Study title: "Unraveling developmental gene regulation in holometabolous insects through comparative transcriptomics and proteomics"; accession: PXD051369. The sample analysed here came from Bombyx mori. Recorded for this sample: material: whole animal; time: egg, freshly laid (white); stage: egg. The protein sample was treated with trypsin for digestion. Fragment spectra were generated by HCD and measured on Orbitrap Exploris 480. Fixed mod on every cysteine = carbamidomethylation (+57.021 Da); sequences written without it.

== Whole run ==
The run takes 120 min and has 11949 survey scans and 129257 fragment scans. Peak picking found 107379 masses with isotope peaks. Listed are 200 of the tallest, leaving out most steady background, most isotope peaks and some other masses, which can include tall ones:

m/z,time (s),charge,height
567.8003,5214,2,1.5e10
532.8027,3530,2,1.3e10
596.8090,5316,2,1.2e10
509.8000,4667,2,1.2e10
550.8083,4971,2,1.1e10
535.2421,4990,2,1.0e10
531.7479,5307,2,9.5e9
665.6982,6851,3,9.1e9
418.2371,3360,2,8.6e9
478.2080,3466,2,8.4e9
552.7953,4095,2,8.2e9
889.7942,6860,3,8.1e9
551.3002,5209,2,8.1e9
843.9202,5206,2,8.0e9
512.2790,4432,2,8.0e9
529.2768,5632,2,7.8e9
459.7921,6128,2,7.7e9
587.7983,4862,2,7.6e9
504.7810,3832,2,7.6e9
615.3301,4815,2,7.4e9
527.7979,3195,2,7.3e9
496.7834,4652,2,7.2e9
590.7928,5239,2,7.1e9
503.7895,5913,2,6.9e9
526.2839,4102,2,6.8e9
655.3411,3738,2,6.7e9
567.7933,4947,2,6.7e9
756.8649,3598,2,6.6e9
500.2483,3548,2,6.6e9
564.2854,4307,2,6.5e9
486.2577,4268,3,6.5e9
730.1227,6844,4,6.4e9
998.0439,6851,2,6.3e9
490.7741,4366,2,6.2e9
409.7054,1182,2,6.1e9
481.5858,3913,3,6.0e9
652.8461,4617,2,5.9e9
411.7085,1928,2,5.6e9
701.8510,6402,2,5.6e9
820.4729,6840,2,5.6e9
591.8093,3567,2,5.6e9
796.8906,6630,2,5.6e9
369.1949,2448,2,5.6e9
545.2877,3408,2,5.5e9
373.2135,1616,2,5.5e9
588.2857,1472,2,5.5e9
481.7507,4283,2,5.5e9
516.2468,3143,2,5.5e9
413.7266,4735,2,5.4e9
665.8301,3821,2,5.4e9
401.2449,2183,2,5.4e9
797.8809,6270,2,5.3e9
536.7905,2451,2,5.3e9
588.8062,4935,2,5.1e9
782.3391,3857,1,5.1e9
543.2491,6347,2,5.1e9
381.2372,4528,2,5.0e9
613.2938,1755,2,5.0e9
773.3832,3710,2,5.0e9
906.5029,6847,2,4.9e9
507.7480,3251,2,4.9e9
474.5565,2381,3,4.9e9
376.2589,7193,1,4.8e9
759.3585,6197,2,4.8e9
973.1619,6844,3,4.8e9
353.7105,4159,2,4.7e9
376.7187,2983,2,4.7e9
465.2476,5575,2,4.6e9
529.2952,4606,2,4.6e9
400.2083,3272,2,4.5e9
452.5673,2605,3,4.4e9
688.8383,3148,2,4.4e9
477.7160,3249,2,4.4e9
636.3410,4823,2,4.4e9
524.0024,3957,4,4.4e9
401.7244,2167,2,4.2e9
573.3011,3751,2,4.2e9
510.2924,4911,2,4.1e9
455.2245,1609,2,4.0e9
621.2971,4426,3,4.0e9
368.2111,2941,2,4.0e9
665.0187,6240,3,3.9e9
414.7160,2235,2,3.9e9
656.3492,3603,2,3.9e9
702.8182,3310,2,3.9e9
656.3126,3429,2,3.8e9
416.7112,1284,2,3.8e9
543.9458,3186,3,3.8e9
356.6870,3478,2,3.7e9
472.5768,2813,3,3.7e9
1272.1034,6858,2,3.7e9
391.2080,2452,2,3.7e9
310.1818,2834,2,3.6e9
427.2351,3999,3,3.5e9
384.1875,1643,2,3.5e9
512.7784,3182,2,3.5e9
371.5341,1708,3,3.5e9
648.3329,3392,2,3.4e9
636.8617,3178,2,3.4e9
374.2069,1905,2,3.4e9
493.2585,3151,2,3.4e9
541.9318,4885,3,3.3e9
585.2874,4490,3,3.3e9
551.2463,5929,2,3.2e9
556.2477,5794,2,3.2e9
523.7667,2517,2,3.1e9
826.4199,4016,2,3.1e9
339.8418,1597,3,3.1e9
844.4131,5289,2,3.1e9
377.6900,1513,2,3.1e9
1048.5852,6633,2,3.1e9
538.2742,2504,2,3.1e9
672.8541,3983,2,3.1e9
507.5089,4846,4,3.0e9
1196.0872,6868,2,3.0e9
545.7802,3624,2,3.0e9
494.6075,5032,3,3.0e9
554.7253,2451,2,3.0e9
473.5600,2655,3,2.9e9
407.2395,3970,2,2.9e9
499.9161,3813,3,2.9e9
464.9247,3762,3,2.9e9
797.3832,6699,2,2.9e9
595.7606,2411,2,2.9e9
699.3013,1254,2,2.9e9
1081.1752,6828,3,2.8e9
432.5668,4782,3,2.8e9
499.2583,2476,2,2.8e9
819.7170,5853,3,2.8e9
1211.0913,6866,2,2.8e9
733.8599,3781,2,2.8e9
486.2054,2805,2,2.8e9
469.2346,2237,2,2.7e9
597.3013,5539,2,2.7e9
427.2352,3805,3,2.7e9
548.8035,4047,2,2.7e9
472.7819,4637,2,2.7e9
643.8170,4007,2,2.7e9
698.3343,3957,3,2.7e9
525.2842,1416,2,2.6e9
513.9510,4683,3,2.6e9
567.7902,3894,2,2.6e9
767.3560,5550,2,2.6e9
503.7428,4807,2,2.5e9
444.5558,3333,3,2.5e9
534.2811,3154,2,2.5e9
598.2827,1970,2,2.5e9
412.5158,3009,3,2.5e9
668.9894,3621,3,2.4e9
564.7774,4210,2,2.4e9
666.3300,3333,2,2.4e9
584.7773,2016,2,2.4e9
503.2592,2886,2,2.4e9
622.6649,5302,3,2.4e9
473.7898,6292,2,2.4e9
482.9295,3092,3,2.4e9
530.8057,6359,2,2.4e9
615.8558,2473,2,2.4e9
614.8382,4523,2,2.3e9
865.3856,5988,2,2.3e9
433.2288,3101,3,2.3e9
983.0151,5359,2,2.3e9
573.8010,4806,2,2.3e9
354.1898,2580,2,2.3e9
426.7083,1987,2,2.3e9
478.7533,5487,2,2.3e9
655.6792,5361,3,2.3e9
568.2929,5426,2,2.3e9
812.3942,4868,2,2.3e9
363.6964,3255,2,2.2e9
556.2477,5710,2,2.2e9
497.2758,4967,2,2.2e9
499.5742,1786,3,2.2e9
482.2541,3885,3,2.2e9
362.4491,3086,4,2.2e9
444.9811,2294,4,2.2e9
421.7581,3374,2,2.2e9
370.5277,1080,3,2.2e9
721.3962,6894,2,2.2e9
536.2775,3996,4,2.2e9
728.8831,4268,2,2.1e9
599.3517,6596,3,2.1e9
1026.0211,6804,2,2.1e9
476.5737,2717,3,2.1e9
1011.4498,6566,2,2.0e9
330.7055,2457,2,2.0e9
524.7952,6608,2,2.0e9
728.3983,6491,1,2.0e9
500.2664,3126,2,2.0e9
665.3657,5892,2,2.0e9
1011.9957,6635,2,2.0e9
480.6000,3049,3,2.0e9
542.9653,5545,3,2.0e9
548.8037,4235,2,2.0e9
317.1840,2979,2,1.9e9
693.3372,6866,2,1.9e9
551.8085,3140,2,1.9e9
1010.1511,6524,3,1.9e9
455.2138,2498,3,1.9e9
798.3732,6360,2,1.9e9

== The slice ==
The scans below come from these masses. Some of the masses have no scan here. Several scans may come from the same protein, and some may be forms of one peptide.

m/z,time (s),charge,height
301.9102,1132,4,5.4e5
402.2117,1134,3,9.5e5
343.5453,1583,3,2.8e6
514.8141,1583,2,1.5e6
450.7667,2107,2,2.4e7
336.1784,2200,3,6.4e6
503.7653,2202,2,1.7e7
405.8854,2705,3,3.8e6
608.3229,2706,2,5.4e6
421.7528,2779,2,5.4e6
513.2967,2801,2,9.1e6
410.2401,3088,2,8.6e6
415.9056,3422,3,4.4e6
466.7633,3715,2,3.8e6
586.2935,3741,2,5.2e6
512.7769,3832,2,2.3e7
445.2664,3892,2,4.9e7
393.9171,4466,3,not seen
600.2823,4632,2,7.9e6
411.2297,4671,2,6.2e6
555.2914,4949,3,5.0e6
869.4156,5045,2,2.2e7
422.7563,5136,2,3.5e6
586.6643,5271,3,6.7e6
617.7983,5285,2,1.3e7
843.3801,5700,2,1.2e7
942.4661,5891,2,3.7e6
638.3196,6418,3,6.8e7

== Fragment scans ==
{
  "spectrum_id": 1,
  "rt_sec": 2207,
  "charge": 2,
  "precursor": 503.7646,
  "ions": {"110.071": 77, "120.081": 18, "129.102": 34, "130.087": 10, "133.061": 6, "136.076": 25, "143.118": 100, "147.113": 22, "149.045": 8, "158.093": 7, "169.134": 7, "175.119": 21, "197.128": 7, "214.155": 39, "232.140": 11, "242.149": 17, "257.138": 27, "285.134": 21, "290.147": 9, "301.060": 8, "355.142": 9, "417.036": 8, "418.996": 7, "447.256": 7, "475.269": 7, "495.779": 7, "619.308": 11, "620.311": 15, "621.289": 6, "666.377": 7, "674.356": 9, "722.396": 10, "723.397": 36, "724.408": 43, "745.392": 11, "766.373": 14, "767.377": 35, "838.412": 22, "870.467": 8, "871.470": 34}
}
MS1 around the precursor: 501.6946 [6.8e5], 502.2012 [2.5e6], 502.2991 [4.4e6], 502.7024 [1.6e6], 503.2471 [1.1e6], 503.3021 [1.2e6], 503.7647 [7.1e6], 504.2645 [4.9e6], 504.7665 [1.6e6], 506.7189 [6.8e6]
Peak annotations:
110.07  immonium H
120.08  immonium F
158.09  y1-NH3
175.12  y1
257.14  a2
285.13  b2
722.40  y8
ID: HFGPAPGAPR
Chance of being right: 60%

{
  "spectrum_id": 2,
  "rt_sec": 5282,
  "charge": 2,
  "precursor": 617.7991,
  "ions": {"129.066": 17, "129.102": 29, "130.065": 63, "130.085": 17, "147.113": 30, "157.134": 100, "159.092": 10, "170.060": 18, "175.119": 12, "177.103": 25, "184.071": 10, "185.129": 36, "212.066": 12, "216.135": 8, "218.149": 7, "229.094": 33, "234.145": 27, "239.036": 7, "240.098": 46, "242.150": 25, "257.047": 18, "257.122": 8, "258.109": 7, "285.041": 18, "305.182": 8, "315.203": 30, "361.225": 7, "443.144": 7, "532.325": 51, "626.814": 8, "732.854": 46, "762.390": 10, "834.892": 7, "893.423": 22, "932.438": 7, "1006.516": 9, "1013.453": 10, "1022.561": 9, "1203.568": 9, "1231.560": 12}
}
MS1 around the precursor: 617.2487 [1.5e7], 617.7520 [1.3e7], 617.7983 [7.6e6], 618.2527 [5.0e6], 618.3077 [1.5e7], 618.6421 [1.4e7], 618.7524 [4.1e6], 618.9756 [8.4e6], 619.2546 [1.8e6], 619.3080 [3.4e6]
Peak annotations:
175.12  y1
212.07  b2-NH3
229.09  b2
532.33  y4
893.42  y7
1006.52  y8
ID: NNIMDDPFIR
Chance of being right: 99%

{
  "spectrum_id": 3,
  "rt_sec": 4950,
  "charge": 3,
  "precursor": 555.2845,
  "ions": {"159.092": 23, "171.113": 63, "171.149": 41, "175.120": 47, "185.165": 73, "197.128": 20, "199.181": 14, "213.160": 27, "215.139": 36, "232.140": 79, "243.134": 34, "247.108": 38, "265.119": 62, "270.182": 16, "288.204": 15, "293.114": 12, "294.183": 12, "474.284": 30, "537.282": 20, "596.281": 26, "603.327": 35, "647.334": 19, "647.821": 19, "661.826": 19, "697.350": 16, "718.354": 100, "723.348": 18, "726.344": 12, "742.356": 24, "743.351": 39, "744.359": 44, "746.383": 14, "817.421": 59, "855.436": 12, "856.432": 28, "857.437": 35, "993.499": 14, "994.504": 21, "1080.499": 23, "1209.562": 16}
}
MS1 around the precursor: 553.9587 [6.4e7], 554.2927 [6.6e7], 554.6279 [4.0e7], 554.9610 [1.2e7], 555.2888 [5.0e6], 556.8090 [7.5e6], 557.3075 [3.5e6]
Peak annotations:
159.09  immonium W
185.17  a2
213.16  b2
294.18  y2
537.28  y4
596.28  y11-H2O^2+
661.83  y12^2+
723.35  y6
726.34  y13^2+
1080.50  y10
1209.56  y11
ID: VLELEGGDKGEWGFK
Chance of being right: 99%
Likely also present: EYVDEWLR, charge 2, m/z 555.27; its peaks: y1 175.12, y2 288.20, b2 293.11, y3 474.28, y4 603.33, y5 718.35, y6 817.42

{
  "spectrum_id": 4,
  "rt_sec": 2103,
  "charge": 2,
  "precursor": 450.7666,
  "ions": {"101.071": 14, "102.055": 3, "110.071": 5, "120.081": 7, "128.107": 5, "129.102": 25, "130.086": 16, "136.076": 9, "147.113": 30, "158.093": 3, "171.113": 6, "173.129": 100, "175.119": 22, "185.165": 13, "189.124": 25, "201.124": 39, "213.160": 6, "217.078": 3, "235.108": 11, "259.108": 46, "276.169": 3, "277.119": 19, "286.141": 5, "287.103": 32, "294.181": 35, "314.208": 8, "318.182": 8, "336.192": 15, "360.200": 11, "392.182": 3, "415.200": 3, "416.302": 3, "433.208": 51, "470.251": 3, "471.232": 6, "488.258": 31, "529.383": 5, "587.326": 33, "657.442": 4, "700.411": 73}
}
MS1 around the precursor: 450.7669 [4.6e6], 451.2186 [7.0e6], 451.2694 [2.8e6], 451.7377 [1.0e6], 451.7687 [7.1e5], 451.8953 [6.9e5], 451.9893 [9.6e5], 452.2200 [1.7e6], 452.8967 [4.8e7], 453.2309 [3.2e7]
Peak annotations:
101.07  immonium Q
158.09  y1-NH3
173.13  a2
175.12  y1
185.17  internal VL-CO
201.12  b2
213.16  internal VL
314.21  b3
360.20  y3
470.25  y4-H2O
471.23  y4-NH3
488.26  y4
587.33  y5
700.41  y6
ID: TVLVQGQR
Chance of being right: 99%

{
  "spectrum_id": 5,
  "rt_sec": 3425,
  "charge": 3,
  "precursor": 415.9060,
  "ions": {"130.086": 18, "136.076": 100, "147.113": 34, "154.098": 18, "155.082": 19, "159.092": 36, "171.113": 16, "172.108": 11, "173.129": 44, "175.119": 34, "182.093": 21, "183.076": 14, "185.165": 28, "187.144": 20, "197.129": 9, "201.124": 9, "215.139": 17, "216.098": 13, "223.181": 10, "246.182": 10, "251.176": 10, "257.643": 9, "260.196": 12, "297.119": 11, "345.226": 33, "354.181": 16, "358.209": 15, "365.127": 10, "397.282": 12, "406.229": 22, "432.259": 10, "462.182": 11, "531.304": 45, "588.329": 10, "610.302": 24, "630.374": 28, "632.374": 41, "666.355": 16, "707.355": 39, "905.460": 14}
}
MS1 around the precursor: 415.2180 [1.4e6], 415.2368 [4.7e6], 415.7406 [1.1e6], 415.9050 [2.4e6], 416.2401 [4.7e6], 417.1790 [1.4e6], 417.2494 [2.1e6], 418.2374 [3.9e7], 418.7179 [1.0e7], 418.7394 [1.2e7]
Peak annotations:
130.09  y1-NH3
147.11  y1
185.17  a2
246.18  y2
354.18  y6^2+
365.13  internal GFC
462.18  internal PGFC
610.30  y5
707.36  y6
905.46  y8
ID: LVKPTPGFCVK
Chance of being right: 99%

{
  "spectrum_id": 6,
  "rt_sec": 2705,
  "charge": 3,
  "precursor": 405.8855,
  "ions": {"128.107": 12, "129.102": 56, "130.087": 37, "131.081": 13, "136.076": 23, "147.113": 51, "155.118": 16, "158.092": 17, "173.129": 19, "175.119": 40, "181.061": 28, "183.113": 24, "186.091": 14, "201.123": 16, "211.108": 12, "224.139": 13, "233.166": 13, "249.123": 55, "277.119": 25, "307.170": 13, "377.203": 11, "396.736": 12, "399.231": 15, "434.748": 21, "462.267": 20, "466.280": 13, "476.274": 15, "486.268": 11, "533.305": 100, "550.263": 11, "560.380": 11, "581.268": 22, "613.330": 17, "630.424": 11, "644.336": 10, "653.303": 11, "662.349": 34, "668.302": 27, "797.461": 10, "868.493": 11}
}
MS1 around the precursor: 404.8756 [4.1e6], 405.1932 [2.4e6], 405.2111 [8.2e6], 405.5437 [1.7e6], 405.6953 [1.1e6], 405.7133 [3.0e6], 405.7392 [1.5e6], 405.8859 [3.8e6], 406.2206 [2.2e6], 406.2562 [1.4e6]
Peak annotations:
129.10  y1-H2O
130.09  y1-NH3
147.11  y1
307.17  y5^2+
377.20  y3
399.23  y7^2+
434.75  y8^2+
476.27  y4
613.33  y5
797.46  y7
868.49  y8
ID: M(+15.99)TVAALHVTEK
Chance of being right: 99%

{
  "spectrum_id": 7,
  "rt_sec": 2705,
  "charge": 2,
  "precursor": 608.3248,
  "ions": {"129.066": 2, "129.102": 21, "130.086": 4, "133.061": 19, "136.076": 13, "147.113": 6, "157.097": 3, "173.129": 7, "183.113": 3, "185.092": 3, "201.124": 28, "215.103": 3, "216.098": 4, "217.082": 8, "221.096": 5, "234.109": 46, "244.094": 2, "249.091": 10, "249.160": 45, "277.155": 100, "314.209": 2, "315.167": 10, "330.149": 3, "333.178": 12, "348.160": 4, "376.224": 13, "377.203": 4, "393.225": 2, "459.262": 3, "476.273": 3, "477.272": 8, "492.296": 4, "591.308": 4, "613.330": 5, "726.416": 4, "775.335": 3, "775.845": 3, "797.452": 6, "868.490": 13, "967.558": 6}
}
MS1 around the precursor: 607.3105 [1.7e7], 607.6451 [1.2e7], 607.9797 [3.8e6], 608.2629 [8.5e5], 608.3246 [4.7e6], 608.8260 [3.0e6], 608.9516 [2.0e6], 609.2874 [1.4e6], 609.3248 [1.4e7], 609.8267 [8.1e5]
The same neutral mass as scan 6, in a different charge state and at about the same time. The peaks in common include that scan's y1, y3, y4, y5, y7 and y8.
Peak annotations:
129.10  y1-H2O
130.09  y1-NH3
147.11  y1
185.09  b2-CH4SO
221.10  a2
249.09  b2
330.15  b3-H2O
348.16  b3
377.20  y3
476.27  y4
613.33  y5
726.42  y6
797.45  y7
868.49  y8
967.56  y9
ID: M(+15.99)TVAALHVTEK
Chance of being right: 99%

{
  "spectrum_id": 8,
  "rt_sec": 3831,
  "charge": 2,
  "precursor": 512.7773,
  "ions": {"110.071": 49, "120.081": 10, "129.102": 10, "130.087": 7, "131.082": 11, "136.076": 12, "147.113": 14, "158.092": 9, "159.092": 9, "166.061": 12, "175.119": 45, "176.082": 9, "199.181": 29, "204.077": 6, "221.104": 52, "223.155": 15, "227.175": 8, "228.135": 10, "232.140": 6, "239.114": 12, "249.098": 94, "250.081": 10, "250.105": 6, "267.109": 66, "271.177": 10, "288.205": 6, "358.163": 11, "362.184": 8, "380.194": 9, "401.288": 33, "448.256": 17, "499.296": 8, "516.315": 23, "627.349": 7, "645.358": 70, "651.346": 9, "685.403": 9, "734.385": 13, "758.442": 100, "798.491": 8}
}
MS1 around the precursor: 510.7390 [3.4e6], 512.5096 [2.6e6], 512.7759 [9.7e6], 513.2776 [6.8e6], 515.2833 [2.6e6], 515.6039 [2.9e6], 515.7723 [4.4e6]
Peak annotations:
110.07  immonium H
158.09  y1-NH3
175.12  y1
199.18  internal LL-CO
227.18  internal LL
239.11  a2
249.10  b2-H2O
267.11  b2
271.18  y2-NH3
288.21  y2
358.16  internal IED
362.18  b3-H2O
380.19  b3
401.29  y3
448.26  y7^2+
516.32  y4
627.35  y5-H2O
645.36  y5
758.44  y6
ID: EHIEDLLR
Chance of being right: 99%

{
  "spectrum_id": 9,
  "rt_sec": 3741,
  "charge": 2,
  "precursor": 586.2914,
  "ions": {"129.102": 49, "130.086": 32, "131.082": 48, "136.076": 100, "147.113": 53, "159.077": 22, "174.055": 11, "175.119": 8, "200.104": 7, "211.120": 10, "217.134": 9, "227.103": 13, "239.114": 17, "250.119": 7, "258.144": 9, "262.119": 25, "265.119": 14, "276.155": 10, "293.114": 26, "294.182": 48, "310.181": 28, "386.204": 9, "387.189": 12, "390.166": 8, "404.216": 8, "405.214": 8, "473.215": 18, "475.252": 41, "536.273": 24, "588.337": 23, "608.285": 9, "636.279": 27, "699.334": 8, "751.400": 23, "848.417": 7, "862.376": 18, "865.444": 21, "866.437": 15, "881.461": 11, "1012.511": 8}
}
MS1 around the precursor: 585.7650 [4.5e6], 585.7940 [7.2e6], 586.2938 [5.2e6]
Peak annotations: no ion series assigned
ID: none found

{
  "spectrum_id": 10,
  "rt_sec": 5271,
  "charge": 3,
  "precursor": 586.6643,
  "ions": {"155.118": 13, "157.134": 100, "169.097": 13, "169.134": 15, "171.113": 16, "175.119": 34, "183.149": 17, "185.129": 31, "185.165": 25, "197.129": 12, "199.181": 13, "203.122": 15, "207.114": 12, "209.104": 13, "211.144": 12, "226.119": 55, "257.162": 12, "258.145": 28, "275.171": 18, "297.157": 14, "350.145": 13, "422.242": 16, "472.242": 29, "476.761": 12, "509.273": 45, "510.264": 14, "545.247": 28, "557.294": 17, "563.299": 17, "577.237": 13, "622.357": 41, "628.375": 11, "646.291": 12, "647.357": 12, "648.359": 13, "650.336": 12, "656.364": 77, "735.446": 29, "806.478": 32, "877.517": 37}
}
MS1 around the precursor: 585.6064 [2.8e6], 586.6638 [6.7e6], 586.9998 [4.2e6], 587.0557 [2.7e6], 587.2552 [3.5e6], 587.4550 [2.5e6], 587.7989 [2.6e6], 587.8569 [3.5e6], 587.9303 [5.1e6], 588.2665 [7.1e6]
Peak annotations:
157.13  a2
169.13  internal VP-CO
185.13  b2
197.13  internal VP
226.12  internal PQ
257.16  y2-H2O
258.15  y2-NH3
275.17  y2
297.16  internal PQA
422.24  y3
472.24  internal KEDV
476.76  b9^2+
509.27  y4
557.29  b5
622.36  y5
656.36  b6
735.45  y6
806.48  y7
877.52  y8
ID: ALKEDVPQAALLSFQK
Chance of being right: 99%

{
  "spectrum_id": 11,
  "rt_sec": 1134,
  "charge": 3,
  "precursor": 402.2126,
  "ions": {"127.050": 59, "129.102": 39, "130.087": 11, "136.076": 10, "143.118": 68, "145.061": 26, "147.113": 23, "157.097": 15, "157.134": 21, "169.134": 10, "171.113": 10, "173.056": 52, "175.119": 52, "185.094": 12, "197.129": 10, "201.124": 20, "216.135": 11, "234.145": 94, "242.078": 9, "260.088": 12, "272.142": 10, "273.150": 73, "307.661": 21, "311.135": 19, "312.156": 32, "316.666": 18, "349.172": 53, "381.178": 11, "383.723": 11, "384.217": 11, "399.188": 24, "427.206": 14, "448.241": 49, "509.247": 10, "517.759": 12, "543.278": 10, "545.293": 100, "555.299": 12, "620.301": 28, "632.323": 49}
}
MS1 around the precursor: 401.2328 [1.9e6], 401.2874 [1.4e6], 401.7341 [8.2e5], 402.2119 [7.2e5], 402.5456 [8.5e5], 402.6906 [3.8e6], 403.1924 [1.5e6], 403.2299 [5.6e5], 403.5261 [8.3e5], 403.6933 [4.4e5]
Peak annotations:
143.12  a2
171.11  b2
175.12  y1
427.21  y3
509.25  y8-NH3^2+
517.76  y8^2+
555.30  y4
ID: GIDINHKHDR
Chance of being right: 90%

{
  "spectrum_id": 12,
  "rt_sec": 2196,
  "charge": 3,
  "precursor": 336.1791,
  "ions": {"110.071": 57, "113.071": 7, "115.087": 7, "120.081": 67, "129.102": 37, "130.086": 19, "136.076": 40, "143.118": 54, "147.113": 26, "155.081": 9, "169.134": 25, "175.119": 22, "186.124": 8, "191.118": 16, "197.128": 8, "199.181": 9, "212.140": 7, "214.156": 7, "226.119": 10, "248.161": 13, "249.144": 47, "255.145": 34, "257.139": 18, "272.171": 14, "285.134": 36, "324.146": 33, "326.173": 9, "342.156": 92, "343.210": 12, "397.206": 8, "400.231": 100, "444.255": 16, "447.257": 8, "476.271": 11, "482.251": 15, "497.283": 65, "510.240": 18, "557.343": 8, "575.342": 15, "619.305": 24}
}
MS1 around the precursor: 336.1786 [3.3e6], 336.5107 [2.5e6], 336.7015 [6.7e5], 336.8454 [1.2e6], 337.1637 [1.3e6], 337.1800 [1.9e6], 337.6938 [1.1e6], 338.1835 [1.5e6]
Peak annotations:
110.07  immonium H
120.08  immonium F
155.08  internal GP
175.12  y1
226.12  internal GPA
249.14  y5^2+
255.15  y2-NH3
257.14  a2
272.17  y2
285.13  b2
324.15  b3-H2O
342.16  b3
343.21  y3
400.23  y4
497.28  y5
ID: HFGPAPGAPR
Chance of being right: 99%

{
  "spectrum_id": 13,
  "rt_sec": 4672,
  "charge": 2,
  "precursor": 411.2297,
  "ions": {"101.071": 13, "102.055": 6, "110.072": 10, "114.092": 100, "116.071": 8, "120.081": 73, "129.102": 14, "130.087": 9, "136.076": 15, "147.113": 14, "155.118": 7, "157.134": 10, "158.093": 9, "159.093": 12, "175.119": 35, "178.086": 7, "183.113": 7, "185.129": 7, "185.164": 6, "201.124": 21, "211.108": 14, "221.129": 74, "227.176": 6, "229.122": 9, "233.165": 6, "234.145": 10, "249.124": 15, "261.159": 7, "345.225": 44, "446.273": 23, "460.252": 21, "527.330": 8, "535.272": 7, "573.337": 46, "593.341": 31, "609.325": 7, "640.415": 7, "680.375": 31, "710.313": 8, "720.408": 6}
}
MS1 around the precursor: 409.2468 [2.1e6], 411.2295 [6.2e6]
Peak annotations:
120.08  immonium F
158.09  y1-NH3
175.12  y1
221.13  a2
233.17  internal FL-CO
249.12  b2
261.16  internal FL
345.23  y3
460.25  y4
573.34  y5
720.41  y6
ID: TFLDGLR
Chance of being right: 99%

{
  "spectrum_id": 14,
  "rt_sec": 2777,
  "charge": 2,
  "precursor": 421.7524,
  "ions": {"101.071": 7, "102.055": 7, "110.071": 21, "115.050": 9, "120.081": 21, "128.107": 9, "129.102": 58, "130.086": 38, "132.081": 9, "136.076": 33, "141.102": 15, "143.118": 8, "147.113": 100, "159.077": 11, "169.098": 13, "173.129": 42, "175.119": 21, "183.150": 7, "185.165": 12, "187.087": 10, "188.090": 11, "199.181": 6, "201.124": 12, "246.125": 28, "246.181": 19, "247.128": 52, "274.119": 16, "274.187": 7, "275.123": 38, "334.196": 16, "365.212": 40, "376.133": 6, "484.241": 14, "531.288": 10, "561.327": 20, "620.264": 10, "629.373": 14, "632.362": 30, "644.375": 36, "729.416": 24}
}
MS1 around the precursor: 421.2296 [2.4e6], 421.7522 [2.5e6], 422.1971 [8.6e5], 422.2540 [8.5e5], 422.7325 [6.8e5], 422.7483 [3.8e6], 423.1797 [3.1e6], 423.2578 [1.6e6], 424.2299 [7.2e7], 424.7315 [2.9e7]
Peak annotations:
102.06  immonium E
129.10  y1-H2O
130.09  y1-NH3
147.11  y1
183.15  a2
246.18  y2
365.21  y7^2+
484.24  internal PASVE
561.33  y5
632.36  y6
729.42  y7
ID: IPASVEVK
Chance of being right: 95%

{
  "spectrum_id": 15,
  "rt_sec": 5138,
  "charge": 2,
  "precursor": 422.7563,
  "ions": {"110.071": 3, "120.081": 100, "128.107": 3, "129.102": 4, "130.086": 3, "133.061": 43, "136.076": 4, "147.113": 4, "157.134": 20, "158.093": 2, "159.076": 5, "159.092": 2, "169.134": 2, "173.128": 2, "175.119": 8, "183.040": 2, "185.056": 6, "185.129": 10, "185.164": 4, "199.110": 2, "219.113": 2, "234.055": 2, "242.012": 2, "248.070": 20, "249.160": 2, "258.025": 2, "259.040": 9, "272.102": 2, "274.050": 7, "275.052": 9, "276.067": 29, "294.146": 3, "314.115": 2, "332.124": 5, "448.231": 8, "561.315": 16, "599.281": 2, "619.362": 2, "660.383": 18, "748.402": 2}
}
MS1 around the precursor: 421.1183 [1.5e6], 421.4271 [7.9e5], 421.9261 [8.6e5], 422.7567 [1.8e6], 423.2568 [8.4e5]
Peak annotations:
157.13  a2
158.09  y1-NH3
159.09  immonium W
175.12  y1
185.13  b2
448.23  y3
561.32  y4
660.38  y5
ID: ALVLSWR
Chance of being right: 95%

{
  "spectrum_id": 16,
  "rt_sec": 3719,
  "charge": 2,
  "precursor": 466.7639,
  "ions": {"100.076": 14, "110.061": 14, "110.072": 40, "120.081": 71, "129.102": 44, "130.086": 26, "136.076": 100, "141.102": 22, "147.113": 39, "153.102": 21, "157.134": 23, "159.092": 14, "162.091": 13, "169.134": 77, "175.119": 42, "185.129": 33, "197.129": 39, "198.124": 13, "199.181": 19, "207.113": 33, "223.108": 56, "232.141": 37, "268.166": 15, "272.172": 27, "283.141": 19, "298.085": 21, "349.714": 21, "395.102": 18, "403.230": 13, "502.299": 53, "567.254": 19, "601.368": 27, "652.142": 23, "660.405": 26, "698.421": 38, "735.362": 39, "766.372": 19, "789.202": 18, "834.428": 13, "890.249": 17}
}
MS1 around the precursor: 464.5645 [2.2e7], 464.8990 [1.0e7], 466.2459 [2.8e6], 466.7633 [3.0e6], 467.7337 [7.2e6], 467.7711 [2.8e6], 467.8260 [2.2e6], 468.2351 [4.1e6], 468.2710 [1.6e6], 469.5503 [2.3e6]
Peak annotations:
120.08  immonium F
175.12  y1
207.11  a2
349.71  y6^2+
403.23  y3
502.30  y4
601.37  y5
698.42  y6
ID: FSPVVVER
Chance of being right: 99%

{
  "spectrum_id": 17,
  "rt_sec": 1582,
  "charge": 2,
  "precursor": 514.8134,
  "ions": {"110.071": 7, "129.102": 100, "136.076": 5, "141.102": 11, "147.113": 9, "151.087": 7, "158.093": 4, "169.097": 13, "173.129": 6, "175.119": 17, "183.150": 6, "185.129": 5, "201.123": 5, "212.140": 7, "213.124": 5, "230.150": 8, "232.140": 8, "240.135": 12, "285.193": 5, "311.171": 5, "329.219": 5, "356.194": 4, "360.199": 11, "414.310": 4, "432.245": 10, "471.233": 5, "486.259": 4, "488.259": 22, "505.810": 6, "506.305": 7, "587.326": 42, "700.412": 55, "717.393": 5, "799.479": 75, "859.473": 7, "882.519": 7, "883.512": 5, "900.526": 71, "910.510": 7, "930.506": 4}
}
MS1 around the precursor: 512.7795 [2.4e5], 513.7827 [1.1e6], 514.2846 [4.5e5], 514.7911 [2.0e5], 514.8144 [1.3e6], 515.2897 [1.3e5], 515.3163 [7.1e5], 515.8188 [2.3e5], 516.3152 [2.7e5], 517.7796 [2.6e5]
Relative to scan 4, the neutral mass is about 128.09 Da heavier. Recurring here: scan 4's y1, y3, y4, y5 and y6. Moved by the same mass: scan 4's b2 to 329.22 (b3 here).
Peak annotations:
158.09  y1-NH3
173.13  internal TV-CO
175.12  y1
201.12  internal TV
212.14  b2-H2O
213.12  b2-NH3
230.15  b2
329.22  b3
360.20  y3
471.23  y4-NH3
488.26  y4
505.81  p-H2O^2+
506.31  p-NH3^2+
587.33  y5
700.41  y6
799.48  y7
882.52  y8-H2O
900.53  y8
ID: KTVLVQGQR
Chance of being right: 99%

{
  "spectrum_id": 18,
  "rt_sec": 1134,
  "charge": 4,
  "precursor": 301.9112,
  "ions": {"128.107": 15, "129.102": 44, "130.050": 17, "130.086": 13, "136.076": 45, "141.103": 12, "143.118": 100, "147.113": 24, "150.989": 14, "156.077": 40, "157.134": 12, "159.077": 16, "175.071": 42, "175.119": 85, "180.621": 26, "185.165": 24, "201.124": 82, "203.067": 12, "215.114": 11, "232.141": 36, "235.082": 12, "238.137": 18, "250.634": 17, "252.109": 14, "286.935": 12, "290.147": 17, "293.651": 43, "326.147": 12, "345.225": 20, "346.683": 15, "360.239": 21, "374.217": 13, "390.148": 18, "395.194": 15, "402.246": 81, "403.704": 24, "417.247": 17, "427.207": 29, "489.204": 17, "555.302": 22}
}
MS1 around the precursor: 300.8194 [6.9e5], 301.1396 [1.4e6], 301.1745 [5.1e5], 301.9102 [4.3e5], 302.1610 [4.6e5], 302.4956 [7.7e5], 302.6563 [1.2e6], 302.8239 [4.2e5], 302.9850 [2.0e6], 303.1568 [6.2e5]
The same neutral mass as scan 11, at another charge and at about the same time. Recurring here: scan 11's y1, y3 and y4.
Peak annotations:
143.12  a2
175.12  y1
290.15  y2
346.68  y5^2+
395.19  y6-NH3^2+
403.70  y6^2+
427.21  y3
555.30  y4
ID: GIDINHKHDR
Chance of being right: 99%

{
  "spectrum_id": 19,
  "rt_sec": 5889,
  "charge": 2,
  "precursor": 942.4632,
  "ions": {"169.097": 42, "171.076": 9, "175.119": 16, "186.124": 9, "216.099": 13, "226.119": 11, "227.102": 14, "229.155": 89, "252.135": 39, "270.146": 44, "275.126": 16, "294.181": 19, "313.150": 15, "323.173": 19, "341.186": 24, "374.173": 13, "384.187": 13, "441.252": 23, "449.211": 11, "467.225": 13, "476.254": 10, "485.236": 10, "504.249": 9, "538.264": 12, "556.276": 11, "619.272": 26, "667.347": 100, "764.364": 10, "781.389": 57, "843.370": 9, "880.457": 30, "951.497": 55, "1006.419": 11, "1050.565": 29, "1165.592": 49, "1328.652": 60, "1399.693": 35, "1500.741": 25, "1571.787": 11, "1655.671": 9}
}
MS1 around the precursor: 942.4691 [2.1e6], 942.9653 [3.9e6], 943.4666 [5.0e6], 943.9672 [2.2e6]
Peak annotations:
169.10  internal AP
216.10  b3
226.12  internal GAP
227.10  internal PE
252.14  internal PAT-H2O
270.15  internal PAT
294.18  y2
313.15  b4
341.19  internal APAT
374.17  internal PEF
384.19  b5
441.25  y3
467.23  b6-H2O
485.24  b6
504.25  internal PATAY
538.26  b7-H2O
556.28  b7
619.27  internal PATAYD
667.35  y5
764.36  y6-NH3
781.39  y6
880.46  y7
951.50  y8
1050.57  y9
1165.59  y10
1328.65  y11
1399.69  y12
1500.74  y13
1571.79  y14
ID: SGAPATAYDVAVNPEFFK
Chance of being right: 99%

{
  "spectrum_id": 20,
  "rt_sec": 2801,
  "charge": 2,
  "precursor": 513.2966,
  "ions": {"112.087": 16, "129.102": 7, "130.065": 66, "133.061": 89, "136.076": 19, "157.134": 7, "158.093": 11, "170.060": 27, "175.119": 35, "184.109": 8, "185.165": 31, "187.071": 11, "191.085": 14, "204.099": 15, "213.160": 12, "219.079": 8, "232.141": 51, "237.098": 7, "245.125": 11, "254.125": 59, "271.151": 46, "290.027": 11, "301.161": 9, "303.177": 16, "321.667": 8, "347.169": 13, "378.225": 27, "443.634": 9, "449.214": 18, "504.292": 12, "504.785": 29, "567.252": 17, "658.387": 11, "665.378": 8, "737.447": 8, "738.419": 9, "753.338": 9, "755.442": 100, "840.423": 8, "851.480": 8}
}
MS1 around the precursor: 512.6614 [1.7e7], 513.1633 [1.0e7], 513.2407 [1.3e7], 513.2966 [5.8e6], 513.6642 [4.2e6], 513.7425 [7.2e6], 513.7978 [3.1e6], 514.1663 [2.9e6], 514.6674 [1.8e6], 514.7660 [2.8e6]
Peak annotations:
112.09  immonium R-NH3
158.09  y1-NH3
175.12  y1
245.13  y2-NH3
254.13  b2-NH3
271.15  b2
378.23  y7^2+
504.29  p-H2O^2+
504.79  p-NH3^2+
658.39  y6
665.38  b6
738.42  y7-NH3
755.44  y7
851.48  b8
ID: NRPPISVSR
Chance of being right: 98%

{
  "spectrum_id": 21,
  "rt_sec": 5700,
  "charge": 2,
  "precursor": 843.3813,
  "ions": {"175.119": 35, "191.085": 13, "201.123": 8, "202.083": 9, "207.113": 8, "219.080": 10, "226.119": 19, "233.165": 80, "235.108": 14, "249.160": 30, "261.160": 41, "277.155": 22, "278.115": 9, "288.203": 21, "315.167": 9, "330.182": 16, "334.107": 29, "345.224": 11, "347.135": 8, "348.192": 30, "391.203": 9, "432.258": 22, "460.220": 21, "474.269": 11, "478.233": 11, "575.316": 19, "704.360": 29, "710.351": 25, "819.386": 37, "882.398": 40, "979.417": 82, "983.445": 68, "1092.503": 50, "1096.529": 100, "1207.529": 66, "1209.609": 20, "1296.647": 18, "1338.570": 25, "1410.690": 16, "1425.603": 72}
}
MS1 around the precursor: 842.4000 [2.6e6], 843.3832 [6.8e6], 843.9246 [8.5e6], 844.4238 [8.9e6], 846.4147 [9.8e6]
Peak annotations: no ion series assigned
ID: unknown
Part of the spectrum fits: LYNSILTGDYDSAVR, charge 2, m/z 843.92; its peaks: y1 175.12, b2 277.16, y3 345.22, y4 432.26, b4 478.23, y6 710.35, y8 882.40, y9 983.45, y10 1096.53, y11 1209.61, y12 1296.65, y13 1410.69

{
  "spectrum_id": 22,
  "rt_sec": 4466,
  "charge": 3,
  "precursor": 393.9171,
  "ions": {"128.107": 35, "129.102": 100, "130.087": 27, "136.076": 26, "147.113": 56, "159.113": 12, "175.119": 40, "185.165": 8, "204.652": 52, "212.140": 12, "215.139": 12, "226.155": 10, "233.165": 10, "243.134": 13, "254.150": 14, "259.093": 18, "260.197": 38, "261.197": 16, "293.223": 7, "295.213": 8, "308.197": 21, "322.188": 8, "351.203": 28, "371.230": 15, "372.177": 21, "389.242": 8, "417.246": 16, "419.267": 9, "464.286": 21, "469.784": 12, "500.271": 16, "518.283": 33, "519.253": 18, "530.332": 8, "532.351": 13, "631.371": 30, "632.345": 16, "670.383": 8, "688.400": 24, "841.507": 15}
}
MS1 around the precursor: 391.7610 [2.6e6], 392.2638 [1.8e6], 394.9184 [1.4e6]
Peak annotations:
129.10  y1-H2O
130.09  y1-NH3
147.11  y1
260.20  y2
308.20  internal PPL
371.23  y3-H2O
372.18  internal IEE
389.24  y3
419.27  b4-NH3
469.78  y8^2+
500.27  y4-H2O
518.28  y4
532.35  b5-NH3
631.37  y5
841.51  y7
ID: IKPPLIEEIK
Chance of being right: 99%

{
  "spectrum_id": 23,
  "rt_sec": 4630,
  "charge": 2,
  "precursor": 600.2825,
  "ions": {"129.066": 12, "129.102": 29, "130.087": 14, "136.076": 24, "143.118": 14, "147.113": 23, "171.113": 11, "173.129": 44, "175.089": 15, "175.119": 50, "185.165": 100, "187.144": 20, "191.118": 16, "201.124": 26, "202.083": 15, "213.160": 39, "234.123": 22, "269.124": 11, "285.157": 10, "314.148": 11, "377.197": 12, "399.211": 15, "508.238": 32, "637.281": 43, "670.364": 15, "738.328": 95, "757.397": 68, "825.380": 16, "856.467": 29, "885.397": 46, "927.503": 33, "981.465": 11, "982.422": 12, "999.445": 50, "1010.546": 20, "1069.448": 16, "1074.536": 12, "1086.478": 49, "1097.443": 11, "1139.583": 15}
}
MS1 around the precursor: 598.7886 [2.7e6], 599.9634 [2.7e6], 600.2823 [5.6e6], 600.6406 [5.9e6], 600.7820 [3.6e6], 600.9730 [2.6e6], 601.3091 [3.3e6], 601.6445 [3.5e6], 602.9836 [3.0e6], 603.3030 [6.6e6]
Peak annotations:
173.13  a2
175.12  y1
201.12  b2
202.08  internal SN
377.20  y3
508.24  y4
637.28  y5
738.33  y6
885.40  y7
982.42  y8-NH3
999.45  y8
1069.45  y9-NH3
1086.48  y9
ID: LSNFTEMMAR
Chance of being right: 99%

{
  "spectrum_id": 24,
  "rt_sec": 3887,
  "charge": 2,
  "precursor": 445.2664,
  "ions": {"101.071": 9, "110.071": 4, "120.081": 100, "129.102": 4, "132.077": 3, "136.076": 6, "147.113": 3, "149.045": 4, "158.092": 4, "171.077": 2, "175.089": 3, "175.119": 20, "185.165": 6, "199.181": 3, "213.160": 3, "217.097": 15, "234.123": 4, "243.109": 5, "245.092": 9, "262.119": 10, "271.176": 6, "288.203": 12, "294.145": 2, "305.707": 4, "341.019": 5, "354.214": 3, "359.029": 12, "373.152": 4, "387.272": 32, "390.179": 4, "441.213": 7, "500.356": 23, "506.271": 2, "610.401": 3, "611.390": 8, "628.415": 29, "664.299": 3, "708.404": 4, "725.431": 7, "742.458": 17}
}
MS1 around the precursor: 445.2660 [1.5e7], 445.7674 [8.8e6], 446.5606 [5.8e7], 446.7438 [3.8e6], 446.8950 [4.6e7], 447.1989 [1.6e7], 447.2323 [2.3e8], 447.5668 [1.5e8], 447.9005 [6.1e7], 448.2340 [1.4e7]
Peak annotations:
101.07  immonium Q
120.08  immonium F
158.09  y1-NH3
175.12  y1
185.17  internal IV-CO
213.16  internal IV
234.12  a2
243.11  internal NQ
245.09  b2-NH3
262.12  b2
271.18  y2-NH3
288.20  y2
373.15  b3-NH3
387.27  y3
390.18  b3
500.36  y4
611.39  y5-NH3
628.42  y5
725.43  y6-NH3
742.46  y6
ID: FNQIVLR
Chance of being right: 99%

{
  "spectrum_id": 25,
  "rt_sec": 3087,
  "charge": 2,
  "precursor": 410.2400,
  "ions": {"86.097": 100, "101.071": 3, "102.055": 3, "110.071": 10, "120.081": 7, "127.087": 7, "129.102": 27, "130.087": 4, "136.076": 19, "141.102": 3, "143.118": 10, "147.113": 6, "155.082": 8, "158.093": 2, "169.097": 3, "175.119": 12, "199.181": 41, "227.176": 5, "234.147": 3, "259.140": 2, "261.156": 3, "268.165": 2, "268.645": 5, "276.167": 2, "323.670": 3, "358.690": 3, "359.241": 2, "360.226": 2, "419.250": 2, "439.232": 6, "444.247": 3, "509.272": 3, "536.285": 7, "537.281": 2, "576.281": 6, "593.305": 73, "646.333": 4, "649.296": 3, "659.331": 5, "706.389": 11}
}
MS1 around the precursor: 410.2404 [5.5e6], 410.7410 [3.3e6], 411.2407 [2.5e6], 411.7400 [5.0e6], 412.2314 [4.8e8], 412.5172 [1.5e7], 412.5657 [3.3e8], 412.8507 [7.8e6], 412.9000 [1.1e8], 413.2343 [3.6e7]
Peak annotations:
86.10  immonium L/I
127.09  internal GP-CO
136.08  immonium Y
155.08  internal GP
158.09  y1-NH3
175.12  y1
199.18  a2
227.18  b2
259.14  y2-NH3
268.17  internal IGP
268.65  y4^2+
276.17  y2
439.23  y3
536.29  y4
576.28  y5-NH3
593.31  y5
706.39  y6
ID: LIGPYTR
Chance of being right: 99%

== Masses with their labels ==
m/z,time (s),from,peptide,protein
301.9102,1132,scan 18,GIDINHKHDR,RpL18
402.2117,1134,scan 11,GIDINHKHDR,RpL18
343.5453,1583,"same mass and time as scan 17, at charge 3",KTVLVQGQR,RpL18
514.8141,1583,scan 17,KTVLVQGQR,RpL18
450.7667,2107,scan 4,TVLVQGQR,RpL18
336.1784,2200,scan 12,HFGPAPGAPR,RpL18
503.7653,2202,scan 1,HFGPAPGAPR (uncertain),"RpL18, if the peptide is right"
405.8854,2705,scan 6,M(+15.99)TVAALHVTEK,RpL18
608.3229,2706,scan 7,M(+15.99)TVAALHVTEK,RpL18
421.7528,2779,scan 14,IPASVEVK,PIH1 domain-containing protein 1 (A0A8R2AN44)
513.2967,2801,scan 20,NRPPISVSR,RpL18
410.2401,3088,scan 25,LIGPYTR,COP9 signalosome complex subunit 2 (A0A8R2DLF5)
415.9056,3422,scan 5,LVKPTPGFCVK,PIH1 domain-containing protein 1 (A0A8R2AN44)
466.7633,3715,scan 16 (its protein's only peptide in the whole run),FSPVVVER,Catalase core domain-containing protein (A0A8R2R6M2) (rests on one peptide)
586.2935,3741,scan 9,no label,-
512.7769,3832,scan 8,EHIEDLLR,COP9 signalosome complex subunit 2 (A0A8R2DLF5)
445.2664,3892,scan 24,FNQIVLR,RpL18
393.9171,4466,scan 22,IKPPLIEEIK,PIH1 domain-containing protein 1 (A0A8R2AN44)
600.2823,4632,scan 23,LSNFTEMMAR,COP9 signalosome complex subunit 2 (A0A8R2DLF5)
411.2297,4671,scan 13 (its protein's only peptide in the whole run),TFLDGLR,COMM domain-containing protein 5 (A0A8R1WHV5) (rests on one peptide)
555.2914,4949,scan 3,VLELEGGDKGEWGFK,COP9 signalosome complex subunit 2 (A0A8R2DLF5)
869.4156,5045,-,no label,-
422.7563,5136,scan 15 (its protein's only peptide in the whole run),ALVLSWR,Pentraxin (PTX) domain-containing protein (A0A8R2LTG6) (rests on one peptide)
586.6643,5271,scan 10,ALKEDVPQAALLSFQK,COP9 signalosome complex subunit 2 (A0A8R2DLF5)
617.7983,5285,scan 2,NNIMDDPFIR,COP9 signalosome complex subunit 2 (A0A8R2DLF5)
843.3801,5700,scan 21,no label,-
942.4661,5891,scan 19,SGAPATAYDVAVNPEFFK,PIH1 domain-containing protein 1 (A0A8R2AN44)
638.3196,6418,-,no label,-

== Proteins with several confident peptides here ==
- Scans 2, 3, 8, 10, 23 and 25: 6 peptides of COP9 signalosome complex subunit 2 (101740323, A0A8R2DLF5). These scans cover residues 44-74, 86-95, 339-356 and 366-372 of its 447 residues.
- Scans 4, 6, 7, 11, 12, 17, 18, 20 and 24: 7 peptides of Large ribosomal subunit protein eL18 (RpL18, Q5UAS1). These scans cover residues 2-11, 43-49, 57-65, 98-108, 135-143 and 151-160 of its 183 residues. Scan 1 may belong here too.
- Scans 5, 14, 19 and 22: 4 peptides of PIH1 domain-containing protein 1 (A0A8R2AN44). These scans cover residues 45-55, 114-131, 193-202 and 240-247 of its 301 residues.